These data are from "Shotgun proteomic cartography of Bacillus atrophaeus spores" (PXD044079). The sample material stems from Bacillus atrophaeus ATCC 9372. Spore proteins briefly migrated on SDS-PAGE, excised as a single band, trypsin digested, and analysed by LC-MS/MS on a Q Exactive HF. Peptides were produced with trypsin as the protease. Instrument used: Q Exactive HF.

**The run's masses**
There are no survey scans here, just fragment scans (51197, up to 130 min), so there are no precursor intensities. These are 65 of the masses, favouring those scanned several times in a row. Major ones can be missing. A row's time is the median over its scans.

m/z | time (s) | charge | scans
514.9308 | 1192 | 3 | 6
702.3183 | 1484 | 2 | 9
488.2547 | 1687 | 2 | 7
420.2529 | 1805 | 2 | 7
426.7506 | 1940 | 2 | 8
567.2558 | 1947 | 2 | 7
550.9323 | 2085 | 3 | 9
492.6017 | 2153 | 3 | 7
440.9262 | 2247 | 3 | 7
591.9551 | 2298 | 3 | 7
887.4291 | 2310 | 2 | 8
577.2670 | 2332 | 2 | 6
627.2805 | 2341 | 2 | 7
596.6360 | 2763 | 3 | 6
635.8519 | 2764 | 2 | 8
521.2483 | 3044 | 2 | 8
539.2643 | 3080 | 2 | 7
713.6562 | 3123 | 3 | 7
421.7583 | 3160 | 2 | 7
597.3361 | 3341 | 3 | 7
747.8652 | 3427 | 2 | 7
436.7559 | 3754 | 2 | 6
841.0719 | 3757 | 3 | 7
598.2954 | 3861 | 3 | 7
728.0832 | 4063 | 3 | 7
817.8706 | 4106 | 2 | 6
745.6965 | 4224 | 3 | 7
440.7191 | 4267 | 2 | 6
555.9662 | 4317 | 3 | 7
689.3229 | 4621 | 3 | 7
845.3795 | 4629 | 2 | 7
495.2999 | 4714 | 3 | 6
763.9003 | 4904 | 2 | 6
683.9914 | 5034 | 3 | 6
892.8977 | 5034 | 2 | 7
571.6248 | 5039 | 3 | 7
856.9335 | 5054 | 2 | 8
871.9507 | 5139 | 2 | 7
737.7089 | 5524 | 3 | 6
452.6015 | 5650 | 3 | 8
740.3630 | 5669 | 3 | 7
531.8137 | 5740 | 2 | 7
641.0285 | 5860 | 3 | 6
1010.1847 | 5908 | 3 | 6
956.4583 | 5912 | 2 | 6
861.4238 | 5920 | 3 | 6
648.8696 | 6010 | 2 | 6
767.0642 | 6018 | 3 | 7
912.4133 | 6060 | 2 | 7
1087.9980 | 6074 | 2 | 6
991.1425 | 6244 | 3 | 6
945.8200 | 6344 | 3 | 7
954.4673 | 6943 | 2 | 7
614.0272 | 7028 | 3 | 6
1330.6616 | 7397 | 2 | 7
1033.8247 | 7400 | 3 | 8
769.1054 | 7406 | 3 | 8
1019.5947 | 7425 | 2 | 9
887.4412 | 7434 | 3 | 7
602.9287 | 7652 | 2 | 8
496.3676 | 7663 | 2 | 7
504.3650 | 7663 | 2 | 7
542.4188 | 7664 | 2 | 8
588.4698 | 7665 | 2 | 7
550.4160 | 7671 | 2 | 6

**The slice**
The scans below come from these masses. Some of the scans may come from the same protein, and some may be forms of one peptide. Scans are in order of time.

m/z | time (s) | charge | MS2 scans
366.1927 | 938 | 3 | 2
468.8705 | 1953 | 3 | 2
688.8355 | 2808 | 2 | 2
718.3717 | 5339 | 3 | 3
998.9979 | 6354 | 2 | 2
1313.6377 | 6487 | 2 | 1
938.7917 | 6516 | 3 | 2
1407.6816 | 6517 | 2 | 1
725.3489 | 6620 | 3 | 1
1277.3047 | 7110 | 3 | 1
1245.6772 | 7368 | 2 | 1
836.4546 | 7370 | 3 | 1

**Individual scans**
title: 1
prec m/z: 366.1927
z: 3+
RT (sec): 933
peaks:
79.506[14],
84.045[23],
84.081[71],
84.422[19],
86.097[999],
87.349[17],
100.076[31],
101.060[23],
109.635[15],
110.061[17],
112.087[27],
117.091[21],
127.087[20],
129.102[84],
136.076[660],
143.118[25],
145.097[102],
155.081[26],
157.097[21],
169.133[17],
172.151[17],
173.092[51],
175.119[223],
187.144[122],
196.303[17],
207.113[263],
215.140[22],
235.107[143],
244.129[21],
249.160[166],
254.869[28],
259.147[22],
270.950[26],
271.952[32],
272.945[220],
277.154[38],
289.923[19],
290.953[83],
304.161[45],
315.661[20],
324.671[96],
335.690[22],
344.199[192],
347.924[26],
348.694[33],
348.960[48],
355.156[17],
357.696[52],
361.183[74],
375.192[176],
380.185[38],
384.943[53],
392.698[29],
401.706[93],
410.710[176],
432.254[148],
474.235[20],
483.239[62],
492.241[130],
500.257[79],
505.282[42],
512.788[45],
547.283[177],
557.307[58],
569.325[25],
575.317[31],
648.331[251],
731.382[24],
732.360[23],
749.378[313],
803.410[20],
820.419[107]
Best hit: IYATTDKER
Match confidence: 0.99
Protein: Glucose-6-phosphate isomerase (pgi, A0ABM5M0D8)
Interpreted peaks:
86.097	L/I immonium
136.076	Y immonium
749.378	y6
207.113	YA-CO internal
648.331	y5
175.119	y1
547.283	y4
375.192	y6²⁺
410.710	y7²⁺
249.160	a2
432.254	y3
235.107	YA internal
492.241	y8²⁺
820.419	y7
145.097	AT-CO internal
324.671	y5²⁺
401.706	y7-H2O²⁺
84.081	K-NH3 immonium
483.239	y8-H2O²⁺
173.092	AT internal
304.161	y2
277.154	b2
112.087	R-NH3 immonium
155.081	AT-H2O internal
84.045	E-H2O immonium
732.360	y6-NH3
259.147	b2-H2O
244.129	DK internal
315.661	y5-H2O²⁺

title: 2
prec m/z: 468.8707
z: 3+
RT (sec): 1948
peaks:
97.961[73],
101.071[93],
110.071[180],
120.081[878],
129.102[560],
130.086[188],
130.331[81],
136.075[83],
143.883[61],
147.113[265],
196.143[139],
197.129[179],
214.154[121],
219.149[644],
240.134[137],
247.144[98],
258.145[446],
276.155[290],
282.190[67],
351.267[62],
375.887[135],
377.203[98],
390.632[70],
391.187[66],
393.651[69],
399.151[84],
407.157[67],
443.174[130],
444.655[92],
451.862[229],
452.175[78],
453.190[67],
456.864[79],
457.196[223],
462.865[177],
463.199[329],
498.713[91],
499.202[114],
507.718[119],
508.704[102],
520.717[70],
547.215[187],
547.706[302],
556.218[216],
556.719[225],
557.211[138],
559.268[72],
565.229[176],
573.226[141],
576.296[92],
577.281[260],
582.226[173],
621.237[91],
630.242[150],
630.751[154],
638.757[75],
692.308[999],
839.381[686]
Best hit: QLFGESEGKDEK with a calcium ion in place of two protons (+37.947 Da); the site is not settled
Match confidence: 0.90
Protein: Glucose-6-phosphate isomerase (pgi, A0ABM5M0D8)
Interpreted peaks:
120.081	F immonium
129.102	y1-H2O
258.145	y2-H2O
463.199	prec-NH3³⁺
276.155	y2
147.113	y1
556.719	b10-NH3²⁺
556.218	b10-H2O²⁺
130.086	y1-NH3
462.865	prec-H2O³⁺
565.229	b10²⁺
582.226	y10²⁺
573.226	y10-H2O²⁺
214.154	a2
507.718	b9²⁺
499.202	b9-NH3²⁺
508.704	y9²⁺
101.071	a1
576.296	y5
498.713	b9-H2O²⁺
621.237	b11-NH3²⁺
559.268	y5-NH3
391.187	y3

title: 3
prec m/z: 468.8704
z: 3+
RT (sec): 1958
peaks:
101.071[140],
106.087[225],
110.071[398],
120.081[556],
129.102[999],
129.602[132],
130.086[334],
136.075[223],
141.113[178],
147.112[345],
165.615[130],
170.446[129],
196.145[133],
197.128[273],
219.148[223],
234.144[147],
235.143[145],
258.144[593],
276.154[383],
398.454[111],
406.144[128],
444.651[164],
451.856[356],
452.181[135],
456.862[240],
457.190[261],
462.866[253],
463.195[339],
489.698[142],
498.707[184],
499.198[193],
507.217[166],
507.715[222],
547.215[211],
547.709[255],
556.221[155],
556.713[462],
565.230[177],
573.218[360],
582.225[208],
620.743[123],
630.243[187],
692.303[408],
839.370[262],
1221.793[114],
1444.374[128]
Best hit: QLFGESEGKDEK with a calcium ion in place of two protons (+37.947 Da) (unlocalised)
Match confidence: 0.40
Protein: Glucose-6-phosphate isomerase (pgi, A0ABM5M0D8), if the peptide is right
Interpreted peaks:
129.102	y1-H2O
258.144	y2-H2O
120.081	F immonium
556.713	b10-NH3²⁺
276.154	y2
573.218	y10-H2O²⁺
147.112	y1
463.195	prec-NH3³⁺
130.086	y1-NH3
462.866	prec-H2O³⁺
507.715	b9²⁺
582.225	y10²⁺
499.198	b9-NH3²⁺
498.707	b9-H2O²⁺
565.230	b10²⁺
556.221	b10-H2O²⁺
101.071	a1
620.743	b11-H2O²⁺

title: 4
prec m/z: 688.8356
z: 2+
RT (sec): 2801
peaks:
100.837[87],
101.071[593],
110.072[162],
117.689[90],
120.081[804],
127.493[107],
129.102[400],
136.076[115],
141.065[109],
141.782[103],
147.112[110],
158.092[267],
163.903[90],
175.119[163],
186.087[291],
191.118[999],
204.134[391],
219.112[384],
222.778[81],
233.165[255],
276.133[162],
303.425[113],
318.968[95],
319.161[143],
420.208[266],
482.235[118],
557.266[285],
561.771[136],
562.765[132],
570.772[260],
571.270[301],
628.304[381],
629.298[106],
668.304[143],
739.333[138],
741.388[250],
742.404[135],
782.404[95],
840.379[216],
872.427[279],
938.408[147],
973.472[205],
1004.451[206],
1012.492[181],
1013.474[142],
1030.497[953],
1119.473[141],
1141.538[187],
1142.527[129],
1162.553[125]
Best hit: AFQGTMLAHTDGK
Match confidence: 0.99
Protein: Glucose-6-phosphate isomerase (pgi, A0ABM5M0D8)
Interpreted peaks:
191.118	a2
1030.497	y10
120.081	F immonium
101.071	Q immonium
129.102	y1-H2O
204.134	y2
219.112	b2
628.304	y6
571.270	y11-NH3²⁺
186.087	QG internal
557.266	y5
872.427	y8
158.092	QG-CO internal
420.208	y4
570.772	y11-H2O²⁺
741.388	y7
973.472	y9
1141.538	y11-NH3
1012.492	y10-H2O
276.133	FQ internal
110.072	H immonium
319.161	y3
1013.474	y10-NH3
147.112	y1

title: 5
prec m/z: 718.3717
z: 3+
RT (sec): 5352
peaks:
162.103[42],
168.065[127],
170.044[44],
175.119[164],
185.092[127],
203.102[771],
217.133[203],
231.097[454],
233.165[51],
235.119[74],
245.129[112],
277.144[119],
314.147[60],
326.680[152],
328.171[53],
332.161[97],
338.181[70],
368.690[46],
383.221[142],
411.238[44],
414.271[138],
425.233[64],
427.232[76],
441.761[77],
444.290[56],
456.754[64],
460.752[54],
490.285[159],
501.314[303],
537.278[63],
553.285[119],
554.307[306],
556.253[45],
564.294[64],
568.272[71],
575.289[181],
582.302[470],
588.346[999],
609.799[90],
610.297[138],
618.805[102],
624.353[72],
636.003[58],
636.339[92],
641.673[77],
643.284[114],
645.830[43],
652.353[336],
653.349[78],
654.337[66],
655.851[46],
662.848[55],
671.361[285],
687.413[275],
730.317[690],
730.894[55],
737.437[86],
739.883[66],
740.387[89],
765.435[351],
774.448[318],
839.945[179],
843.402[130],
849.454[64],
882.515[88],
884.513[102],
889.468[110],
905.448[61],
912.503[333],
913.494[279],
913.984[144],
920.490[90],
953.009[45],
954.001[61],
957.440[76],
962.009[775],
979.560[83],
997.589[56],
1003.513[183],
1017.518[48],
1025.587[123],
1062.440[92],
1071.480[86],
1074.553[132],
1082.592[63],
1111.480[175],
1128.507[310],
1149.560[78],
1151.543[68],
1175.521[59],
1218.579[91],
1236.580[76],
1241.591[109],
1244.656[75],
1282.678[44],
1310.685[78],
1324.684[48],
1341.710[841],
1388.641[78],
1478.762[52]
Best hit: RGNPQVIFIGNNISSSYMR
Match confidence: 0.99
Protein: Glucose-6-phosphate isomerase (pgi, A0ABM5M0D8)
Interpreted peaks:
730.317	y6
765.435	b7
652.353	b6
912.503	b8
1128.507	y10
1111.480	y10-NH3
175.119	y1
326.680	b6²⁺
383.221	b7²⁺
843.402	y7
1025.587	b9
277.144	b5²⁺
553.285	b5
643.284	y5
1241.591	y11
884.513	a8
1071.480	y9
737.437	a7
1310.685	b12
957.440	y8
624.353	a6
456.754	b8²⁺
997.589	a9
328.171	b3
655.851	b12²⁺
556.253	y4
Probable co-eluting peptide: TEPFSLHPGLANDSVSGGVIR, 3+, precursor 718.37. Ions: b2 231.097, y4 444.290, y5 501.314, y6 588.346, y7 687.413, y8 774.448, y9 889.468, y10 1003.513, y11 1074.553, y13 1244.656, y14 1341.710, y15 1478.762

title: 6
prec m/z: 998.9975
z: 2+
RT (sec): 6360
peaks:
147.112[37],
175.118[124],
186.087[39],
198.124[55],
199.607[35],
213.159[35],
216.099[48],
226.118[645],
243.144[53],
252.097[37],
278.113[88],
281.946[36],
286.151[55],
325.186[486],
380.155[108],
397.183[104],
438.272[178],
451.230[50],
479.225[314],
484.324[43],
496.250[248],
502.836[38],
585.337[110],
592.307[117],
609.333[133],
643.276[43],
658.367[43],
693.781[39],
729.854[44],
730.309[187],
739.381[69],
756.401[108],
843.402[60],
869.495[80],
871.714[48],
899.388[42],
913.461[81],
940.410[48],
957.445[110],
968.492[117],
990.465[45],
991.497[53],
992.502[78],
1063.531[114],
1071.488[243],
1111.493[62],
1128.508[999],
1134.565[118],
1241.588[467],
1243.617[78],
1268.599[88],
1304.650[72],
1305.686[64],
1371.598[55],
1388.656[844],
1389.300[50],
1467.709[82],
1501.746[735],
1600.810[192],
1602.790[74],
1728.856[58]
Relative to scan 5, this peptide measures about 156.11 Da lighter. Shared peaks include that scan's y1, y5, y6, y7, y8, y9, y10 and y11. Shifted by that mass: scan 5's b6 to 496.250 (b5 here), b7 to 609.333 (b6 here), b8 to 756.401 (b7 here).
Best hit: GNPQVIFIGNNISSSYMR
Match confidence: 0.99
Protein: Glucose-6-phosphate isomerase (pgi, A0ABM5M0D8)
Interpreted peaks:
1128.508	y10
1388.656	y12
1501.746	y13
226.118	PQ internal
325.186	PQV internal
1241.588	y11
479.225	b5-NH3
496.250	b5
1071.488	y9
1600.810	y14
730.309	y6
438.272	PQVI internal
609.333	b6
175.118	y1
592.307	b6-NH3
585.337	PQVIF internal
957.445	y8
380.155	b4-NH3
756.401	b7
397.183	b4
913.461	y16²⁺
869.495	b8
739.381	b7-NH3
1111.493	y10-NH3
843.402	y7
1728.856	y15
198.124	PQ-CO internal
940.410	y8-NH3
643.276	y5
252.097	b3-NH3
213.159	VI internal

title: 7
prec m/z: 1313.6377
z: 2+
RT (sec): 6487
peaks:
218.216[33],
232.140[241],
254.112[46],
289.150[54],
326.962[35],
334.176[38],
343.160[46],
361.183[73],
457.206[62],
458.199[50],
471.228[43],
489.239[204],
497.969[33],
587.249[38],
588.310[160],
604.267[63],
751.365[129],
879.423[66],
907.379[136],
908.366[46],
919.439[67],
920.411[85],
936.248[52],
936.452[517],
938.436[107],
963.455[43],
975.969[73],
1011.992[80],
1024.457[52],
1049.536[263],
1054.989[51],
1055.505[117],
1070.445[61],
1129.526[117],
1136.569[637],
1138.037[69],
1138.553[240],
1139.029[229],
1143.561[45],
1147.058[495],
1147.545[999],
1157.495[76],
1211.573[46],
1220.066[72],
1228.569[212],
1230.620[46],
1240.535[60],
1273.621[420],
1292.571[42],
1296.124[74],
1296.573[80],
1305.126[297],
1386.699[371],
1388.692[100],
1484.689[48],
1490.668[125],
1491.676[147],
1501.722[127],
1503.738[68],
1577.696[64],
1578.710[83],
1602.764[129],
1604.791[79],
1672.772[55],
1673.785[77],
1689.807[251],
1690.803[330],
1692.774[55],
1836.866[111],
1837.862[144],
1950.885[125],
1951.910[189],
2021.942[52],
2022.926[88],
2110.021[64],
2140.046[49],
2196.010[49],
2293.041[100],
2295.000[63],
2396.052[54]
Best hit: GIYPSSANFSTDLHSLGQYVQEGR
Match confidence: 0.90
Protein: Glucose-6-phosphate isomerase (pgi, A0ABM5M0D8)
Interpreted peaks:
1136.569	y10
936.452	y8
1147.058	y21²⁺
1273.621	y11
1386.699	y12
1690.803	b16
1305.126	prec-NH3²⁺
1049.536	y9
1689.807	y15
232.140	y2
1138.553	y21-NH3²⁺
1228.569	y22²⁺
489.239	y4
588.310	y5
1491.676	b14 M+1
1837.862	y16 M+1
1602.764	y14
751.365	y6
1501.722	y13
1950.885	y17
1490.668	b14
1836.866	y16
938.436	b18²⁺
2293.041	y21
920.411	b9-NH3
1578.710	b15 M+1
1673.785	b16-NH3
361.183	y3
975.969	y17²⁺
1220.066	y22-NH3²⁺
1138.037	y21-H2O²⁺
919.439	b9-H2O
879.423	y7
1577.696	b15
604.267	PSSANF internal
1240.535	b12
1672.772	b16-H2O
1024.457	b10
2021.942	y18
1054.989	y19²⁺
2196.010	y20
1484.689	y13-NH3
343.160	PSSA internal
471.228	y4-H2O
334.176	b3

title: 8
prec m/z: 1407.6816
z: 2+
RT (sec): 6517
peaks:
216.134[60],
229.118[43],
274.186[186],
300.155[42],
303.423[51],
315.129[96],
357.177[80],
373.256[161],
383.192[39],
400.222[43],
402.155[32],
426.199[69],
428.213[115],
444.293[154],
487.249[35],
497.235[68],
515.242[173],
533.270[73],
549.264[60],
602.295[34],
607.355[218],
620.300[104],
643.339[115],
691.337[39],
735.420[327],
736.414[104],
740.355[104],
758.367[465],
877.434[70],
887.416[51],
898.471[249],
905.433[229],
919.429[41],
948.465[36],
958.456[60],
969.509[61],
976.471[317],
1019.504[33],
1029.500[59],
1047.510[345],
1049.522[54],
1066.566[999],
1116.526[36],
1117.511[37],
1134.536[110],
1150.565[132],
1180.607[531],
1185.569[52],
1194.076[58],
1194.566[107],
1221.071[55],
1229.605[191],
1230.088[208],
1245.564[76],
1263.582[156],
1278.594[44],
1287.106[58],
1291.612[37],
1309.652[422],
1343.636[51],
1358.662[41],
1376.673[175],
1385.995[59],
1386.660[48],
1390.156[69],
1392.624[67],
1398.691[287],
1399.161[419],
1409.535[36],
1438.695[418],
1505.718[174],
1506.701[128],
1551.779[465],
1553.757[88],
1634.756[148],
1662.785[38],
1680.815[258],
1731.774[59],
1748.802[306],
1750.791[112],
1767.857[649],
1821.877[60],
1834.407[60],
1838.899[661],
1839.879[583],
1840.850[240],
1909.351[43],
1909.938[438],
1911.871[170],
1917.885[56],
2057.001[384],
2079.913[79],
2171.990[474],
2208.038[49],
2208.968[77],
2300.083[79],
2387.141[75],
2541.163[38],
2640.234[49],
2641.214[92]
Best hit: GALDASKDFAASELEENPAYQYAVVR
Match confidence: 0.99
Protein: Glucose-6-phosphate isomerase (pgi, A0ABM5M0D8)
Interpreted peaks:
1066.566	y9
1838.899	y16
1767.857	y15
1180.607	y10
2171.990	y19
1551.779	y13
758.367	b8
1909.938	y17
1309.652	y11
1399.161	prec-NH3²⁺
1438.695	y12
2057.001	y18
1047.510	b11
735.420	y6
976.471	b10
1748.802	b17
1398.691	prec-H2O²⁺
1680.815	y14
898.471	y7
905.433	b9
607.355	y5
1229.605	y22²⁺
274.186	y2
1376.673	b14
1505.718	b15
515.242	b6
373.256	y3
1263.582	b13
444.293	y4
1634.756	b16
1150.565	y20²⁺
643.339	b7
428.213	b5
1134.536	b12
740.355	b8-H2O
357.177	b4
2079.913	b20
2300.083	y20
1245.564	b13-H2O
2387.141	y21
877.434	a9
497.235	b6-H2O
969.509	y8
958.456	b10-H2O
1821.877	y16-NH3
216.134	SK internal
1731.774	b17-NH3
1029.500	b11-H2O
1194.076	y21²⁺
1287.106	y23²⁺
1221.071	y22-NH3²⁺
1049.522	y9-NH3
1185.569	y21-NH3²⁺
887.416	b9-H2O
1343.636	y24²⁺
2208.038	b21
2640.234	b25
1278.594	y23-NH3²⁺
400.222	a5
229.118	LD internal
300.155	ALD internal
1358.662	b14-H2O
1662.785	y14-H2O
2541.163	b24
1117.511	b12-NH3
1116.526	b12-H2O
487.249	a6

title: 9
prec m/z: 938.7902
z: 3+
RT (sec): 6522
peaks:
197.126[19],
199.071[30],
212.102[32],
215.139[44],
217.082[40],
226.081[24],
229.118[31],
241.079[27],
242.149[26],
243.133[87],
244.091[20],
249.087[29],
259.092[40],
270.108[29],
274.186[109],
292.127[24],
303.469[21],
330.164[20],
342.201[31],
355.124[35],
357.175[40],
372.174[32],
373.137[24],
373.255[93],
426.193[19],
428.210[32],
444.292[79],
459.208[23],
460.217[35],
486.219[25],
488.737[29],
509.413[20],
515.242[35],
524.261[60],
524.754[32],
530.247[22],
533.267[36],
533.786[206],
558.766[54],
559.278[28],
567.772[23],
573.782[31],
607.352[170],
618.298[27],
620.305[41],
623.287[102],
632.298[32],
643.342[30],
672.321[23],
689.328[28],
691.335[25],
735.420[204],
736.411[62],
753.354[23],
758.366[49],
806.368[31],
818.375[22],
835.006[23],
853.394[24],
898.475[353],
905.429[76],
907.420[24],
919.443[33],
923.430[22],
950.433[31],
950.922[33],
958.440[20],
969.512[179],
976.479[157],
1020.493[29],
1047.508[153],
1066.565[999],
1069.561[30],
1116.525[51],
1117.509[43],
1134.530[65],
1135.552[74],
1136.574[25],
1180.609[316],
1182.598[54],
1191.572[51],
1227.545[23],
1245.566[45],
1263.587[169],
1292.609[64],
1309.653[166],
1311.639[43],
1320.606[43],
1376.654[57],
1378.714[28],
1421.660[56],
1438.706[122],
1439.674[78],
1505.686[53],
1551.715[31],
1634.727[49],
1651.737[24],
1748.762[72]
The same neutral mass as scan 8, at another charge and at about the same time. Shared peaks include that scan's y5, y6, y7, y8, y9, y10, y11 and y12.
Best hit: GALDASKDFAASELEENPAYQYAVVR
Match confidence: 0.99
Protein: Glucose-6-phosphate isomerase (pgi, A0ABM5M0D8)
Interpreted peaks:
1066.565	y9
898.475	y7
1180.609	y10
533.786	y9²⁺
735.420	y6
969.512	y8
607.352	y5
1263.587	b13
1309.653	y11
976.479	b10
1047.508	b11
1438.706	y12
274.186	y2
623.287	b13-H2O²⁺
373.255	y3
243.133	EL internal
444.292	y4
905.429	b9
1134.530	b12
1292.609	y11-NH3
524.261	b11²⁺
1376.654	b14
1421.660	y12-NH3
558.766	b12-H2O²⁺
1505.686	b15
1116.525	b12-H2O
758.366	b8
1634.727	b16
1245.566	b13-H2O
215.139	EL-CO internal
1117.509	b12-NH3
1320.606	b25²⁺
1311.639	b25-H2O²⁺
217.082	SE internal
357.175	b4
259.092	EE internal
355.124	EEN-H2O internal
515.242	b6
460.217	PAYQ internal
212.102	NP internal
428.210	b5
372.174	ELE internal
632.298	b13²⁺
229.118	LD internal
950.433	b19-NH3²⁺
199.071	SE-H2O internal
643.342	b7
488.737	b10²⁺
1020.493	y18-NH3²⁺
242.149	b3
486.219	LEEN internal
292.127	YQ internal
226.081	EN-H2O internal
373.137	EEN internal
753.354	b15²⁺
459.208	SELE internal
567.772	b12²⁺
923.430	b18²⁺
330.164	SEL internal
244.091	EN internal

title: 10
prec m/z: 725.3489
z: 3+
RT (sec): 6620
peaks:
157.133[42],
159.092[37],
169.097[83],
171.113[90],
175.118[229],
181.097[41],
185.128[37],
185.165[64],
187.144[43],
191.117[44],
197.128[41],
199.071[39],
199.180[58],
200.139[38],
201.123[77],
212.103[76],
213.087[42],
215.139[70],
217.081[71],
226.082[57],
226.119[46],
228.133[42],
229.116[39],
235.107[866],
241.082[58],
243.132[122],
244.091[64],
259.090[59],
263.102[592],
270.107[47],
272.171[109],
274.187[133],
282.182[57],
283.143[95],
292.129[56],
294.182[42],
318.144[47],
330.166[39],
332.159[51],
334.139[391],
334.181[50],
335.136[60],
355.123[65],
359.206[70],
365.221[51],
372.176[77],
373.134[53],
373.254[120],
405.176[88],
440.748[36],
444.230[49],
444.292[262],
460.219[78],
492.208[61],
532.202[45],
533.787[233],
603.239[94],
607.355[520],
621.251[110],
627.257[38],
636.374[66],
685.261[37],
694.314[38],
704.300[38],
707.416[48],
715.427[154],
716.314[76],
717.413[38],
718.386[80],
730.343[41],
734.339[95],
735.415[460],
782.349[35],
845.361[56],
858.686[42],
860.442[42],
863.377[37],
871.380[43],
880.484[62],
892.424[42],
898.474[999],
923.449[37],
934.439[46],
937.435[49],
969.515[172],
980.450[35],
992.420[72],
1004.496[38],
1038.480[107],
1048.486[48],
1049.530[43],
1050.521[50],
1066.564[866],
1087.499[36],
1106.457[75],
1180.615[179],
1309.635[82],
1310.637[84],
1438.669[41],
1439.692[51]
Best hit: DFAASELEENPAYQYAVVR as its M+2 isotope
Match confidence: 0.99
Protein: Glucose-6-phosphate isomerase (pgi, A0ABM5M0D8)
Interpreted peaks:
898.474	y7
235.107	a2
1066.564	y9
263.102	b2
607.355	y5
735.415	y6
334.139	b3
444.292	y4
533.787	y9²⁺
175.118	y1
1180.615	y10
969.515	y8
274.187	y2
243.132	EL internal
373.254	y3
621.251	b6
734.339	b7
603.239	b6-H2O
171.113	AV internal
405.176	b4
169.097	PA internal
718.386	y6-NH3
460.219	PAYQ internal
372.176	ELE internal
212.103	NP internal
1106.457	b10
992.420	b9
217.081	SE internal
215.139	EL-CO internal
355.123	EEN-H2O internal
244.091	EN internal
492.208	b5
259.090	EE internal
241.082	EE-H2O internal
226.082	EN-H2O internal
292.129	YQ internal
845.361	b8-H2O
373.134	EEN internal
332.159	PAY internal
1049.530	y9-NH3
330.166	SEL internal
199.071	SE-H2O internal
694.314	PAYQYA internal
863.377	b8

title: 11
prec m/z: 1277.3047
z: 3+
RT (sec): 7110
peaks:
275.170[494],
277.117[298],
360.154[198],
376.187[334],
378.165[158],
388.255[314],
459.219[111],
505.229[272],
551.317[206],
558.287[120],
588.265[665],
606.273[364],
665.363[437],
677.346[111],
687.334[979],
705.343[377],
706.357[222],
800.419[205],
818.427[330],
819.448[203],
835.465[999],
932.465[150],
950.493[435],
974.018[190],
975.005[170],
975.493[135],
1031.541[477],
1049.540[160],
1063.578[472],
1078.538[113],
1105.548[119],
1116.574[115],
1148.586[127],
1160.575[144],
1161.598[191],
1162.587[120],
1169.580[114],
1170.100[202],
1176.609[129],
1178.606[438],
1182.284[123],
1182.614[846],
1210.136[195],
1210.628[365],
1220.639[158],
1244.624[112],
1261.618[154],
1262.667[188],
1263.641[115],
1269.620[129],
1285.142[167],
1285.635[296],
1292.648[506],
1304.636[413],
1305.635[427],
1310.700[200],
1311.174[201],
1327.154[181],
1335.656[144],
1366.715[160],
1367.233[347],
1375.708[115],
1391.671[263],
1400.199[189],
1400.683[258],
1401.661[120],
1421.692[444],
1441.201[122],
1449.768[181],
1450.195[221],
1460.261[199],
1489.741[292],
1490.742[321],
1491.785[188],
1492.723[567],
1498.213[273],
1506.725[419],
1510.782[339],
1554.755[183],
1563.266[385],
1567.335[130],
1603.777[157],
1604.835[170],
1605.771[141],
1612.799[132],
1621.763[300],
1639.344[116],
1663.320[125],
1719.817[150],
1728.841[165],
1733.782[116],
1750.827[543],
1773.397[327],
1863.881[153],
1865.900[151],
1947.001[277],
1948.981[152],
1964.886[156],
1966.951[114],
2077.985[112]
Best hit: DLFETVLNVETPKHELTIEEAENDLDGLNYLAGK
Match confidence: 0.99
Protein: Glucose-6-phosphate isomerase (pgi, A0ABM5M0D8)
Interpreted peaks:
835.465	y8
687.334	b6-H2O
588.265	b5-H2O
1492.723	y14
1750.827	y16
1292.648	y12
275.170	y3
1031.541	b9
1063.578	y10
1421.692	y13
1178.606	y11
665.363	y6
950.493	y9
1506.725	y27²⁺
1563.266	y28²⁺
705.343	b6
606.273	b5
376.187	b3
818.427	b7
388.255	y4
1621.763	y15
277.117	FE internal
1285.635	y23²⁺ M+1
1498.213	b26²⁺
505.229	b4
1391.671	y25-NH3²⁺
551.317	y5
800.419	b7-H2O
360.154	FET-H2O internal
1161.598	y11-NH3
1400.199	y25²⁺
1554.755	y28-NH3²⁺
1327.154	y24-NH3²⁺
975.005	b17-H2O²⁺
1285.142	y23²⁺
378.165	FET internal
1603.777	y15-H2O
1261.618	b11
1863.881	y17
1948.981	b17-H2O
932.465	b8
1335.656	y24²⁺
1160.575	b10
975.493	b17-NH3²⁺
1612.799	y29²⁺
1269.620	b22²⁺
1663.320	y30²⁺
1441.201	y26-NH3²⁺
1733.782	y16-NH3
1169.580	b20²⁺
1244.624	b11-NH3
677.346	a6

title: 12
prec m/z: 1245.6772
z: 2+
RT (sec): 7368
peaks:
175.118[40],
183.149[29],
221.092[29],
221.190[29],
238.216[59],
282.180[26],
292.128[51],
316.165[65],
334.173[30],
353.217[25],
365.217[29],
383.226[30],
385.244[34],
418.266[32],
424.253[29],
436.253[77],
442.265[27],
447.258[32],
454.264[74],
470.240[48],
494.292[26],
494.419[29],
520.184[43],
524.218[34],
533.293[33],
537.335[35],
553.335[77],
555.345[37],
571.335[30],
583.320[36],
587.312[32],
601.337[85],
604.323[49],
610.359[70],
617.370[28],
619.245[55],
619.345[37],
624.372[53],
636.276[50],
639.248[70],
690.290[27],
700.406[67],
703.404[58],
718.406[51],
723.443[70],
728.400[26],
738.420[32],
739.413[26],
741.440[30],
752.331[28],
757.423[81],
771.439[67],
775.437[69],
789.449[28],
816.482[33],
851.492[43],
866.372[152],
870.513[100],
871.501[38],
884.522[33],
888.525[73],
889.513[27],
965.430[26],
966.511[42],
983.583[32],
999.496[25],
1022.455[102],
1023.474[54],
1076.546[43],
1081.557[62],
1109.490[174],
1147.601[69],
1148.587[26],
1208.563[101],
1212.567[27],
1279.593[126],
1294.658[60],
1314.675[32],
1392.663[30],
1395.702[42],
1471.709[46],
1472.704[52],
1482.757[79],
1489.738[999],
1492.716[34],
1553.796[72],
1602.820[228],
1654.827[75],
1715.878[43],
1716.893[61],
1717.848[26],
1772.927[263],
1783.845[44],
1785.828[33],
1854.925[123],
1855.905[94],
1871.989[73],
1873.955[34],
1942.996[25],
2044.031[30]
Best hit: FSVLTAVGLLPIAVSGVNIDDMMK
Match confidence: 0.99
Protein: Glucose-6-phosphate isomerase (pgi, A0ABM5M0D8)
Interpreted peaks:
1489.738	y14
1772.927	y17
1602.820	y15
1109.490	y10
866.372	y7
1279.593	y12
1022.455	y9
1208.563	y11
870.513	b9-H2O
601.337	b6-H2O
757.423	b8-H2O
888.525	b9
1871.989	y18
639.248	y5
775.437	b8
700.406	b7-H2O
316.165	b3-H2O
1716.893	y16 M+1
1472.704	y14-NH3
718.406	b7
1471.709	y14-H2O
1715.878	y16
619.345	b6
524.218	y4
385.244	VLTA internal
447.258	b4
983.583	b10-H2O
334.173	b3
1392.663	y13
752.331	y6
282.180	PIA internal
965.430	y8
1942.996	y19

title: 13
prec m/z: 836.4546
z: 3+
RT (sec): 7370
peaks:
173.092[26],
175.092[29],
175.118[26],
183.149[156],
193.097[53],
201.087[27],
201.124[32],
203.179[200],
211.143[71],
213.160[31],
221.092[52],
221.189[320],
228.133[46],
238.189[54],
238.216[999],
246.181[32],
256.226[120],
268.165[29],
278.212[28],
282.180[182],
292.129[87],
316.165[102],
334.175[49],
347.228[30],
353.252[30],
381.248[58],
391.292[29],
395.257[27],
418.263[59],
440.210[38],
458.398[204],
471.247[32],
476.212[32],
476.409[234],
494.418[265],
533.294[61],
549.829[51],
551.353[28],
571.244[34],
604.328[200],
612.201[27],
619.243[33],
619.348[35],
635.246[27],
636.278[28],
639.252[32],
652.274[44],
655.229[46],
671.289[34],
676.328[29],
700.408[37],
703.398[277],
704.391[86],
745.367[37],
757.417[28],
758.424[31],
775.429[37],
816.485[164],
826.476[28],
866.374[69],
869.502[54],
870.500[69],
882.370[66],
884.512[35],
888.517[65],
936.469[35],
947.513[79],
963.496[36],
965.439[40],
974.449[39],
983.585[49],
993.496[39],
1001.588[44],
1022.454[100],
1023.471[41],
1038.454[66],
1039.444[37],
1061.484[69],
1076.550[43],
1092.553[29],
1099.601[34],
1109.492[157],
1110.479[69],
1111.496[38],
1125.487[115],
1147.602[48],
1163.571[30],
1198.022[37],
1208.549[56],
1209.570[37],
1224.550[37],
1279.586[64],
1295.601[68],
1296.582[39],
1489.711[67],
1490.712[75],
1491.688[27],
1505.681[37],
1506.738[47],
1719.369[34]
Best hit: FSVLTAVGLLPIAVSGVNIDDM(+15.99)MK as its M+1 isotope
Match confidence: 0.55
Other contenders: FSVLTAVGLLPIAVSGVNIDDMM(+15.99)K as its M+1 isotope (0.35)
Same sequence; the site is what is uncertain.
Protein: Glucose-6-phosphate isomerase (pgi, A0ABM5M0D8)
Interpreted peaks (best match):
1125.487	y10
316.165	b3-H2O
1061.484	y10-CH4SO
870.500	b9-H2O
1295.601	y12
1038.454	y9
882.370	y7
888.517	b9
334.175	b3
983.585	b10-H2O
1001.588	b10
1224.550	y11
775.429	b8
700.408	b7-H2O
619.348	b6
758.424	b8-H2O M+1
757.417	b8-H2O

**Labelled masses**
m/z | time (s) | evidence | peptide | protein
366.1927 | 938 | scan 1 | IYATTDKER | pgi
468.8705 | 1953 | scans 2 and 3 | QLFGESEGKDEK and a calcium ion in place of two protons (+37.947 Da), position not fixed by the fragments | pgi
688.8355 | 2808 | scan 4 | AFQGTMLAHTDGK | pgi
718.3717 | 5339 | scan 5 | RGNPQVIFIGNNISSSYMR | pgi
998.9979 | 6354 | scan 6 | GNPQVIFIGNNISSSYMR | pgi
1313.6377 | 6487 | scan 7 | GIYPSSANFSTDLHSLGQYVQEGR | pgi
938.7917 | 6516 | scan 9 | GALDASKDFAASELEENPAYQYAVVR | pgi
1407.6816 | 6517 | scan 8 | GALDASKDFAASELEENPAYQYAVVR | pgi
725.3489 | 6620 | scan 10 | DFAASELEENPAYQYAVVR as its M+2 isotope | pgi
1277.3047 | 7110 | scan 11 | DLFETVLNVETPKHELTIEEAENDLDGLNYLAGK | pgi
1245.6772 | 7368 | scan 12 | FSVLTAVGLLPIAVSGVNIDDMMK | pgi
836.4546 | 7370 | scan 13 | FSVLTAVGLLPIAVSGVNIDDM(+15.99)MK as its M+1 isotope (site uncertain) | pgi

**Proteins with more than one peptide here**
- Scans 1, 2, 4, 5, 6, 7, 8, 9, 10, 11, 12 and 13: 10 peptides of Glucose-6-phosphate isomerase (pgi, A0ABM5M0D8). These scans cover residues 108-126, 175-183, 208-257, 286-321, 323-356 and 365-377 of its 450 residues. Scan 3 may belong here too.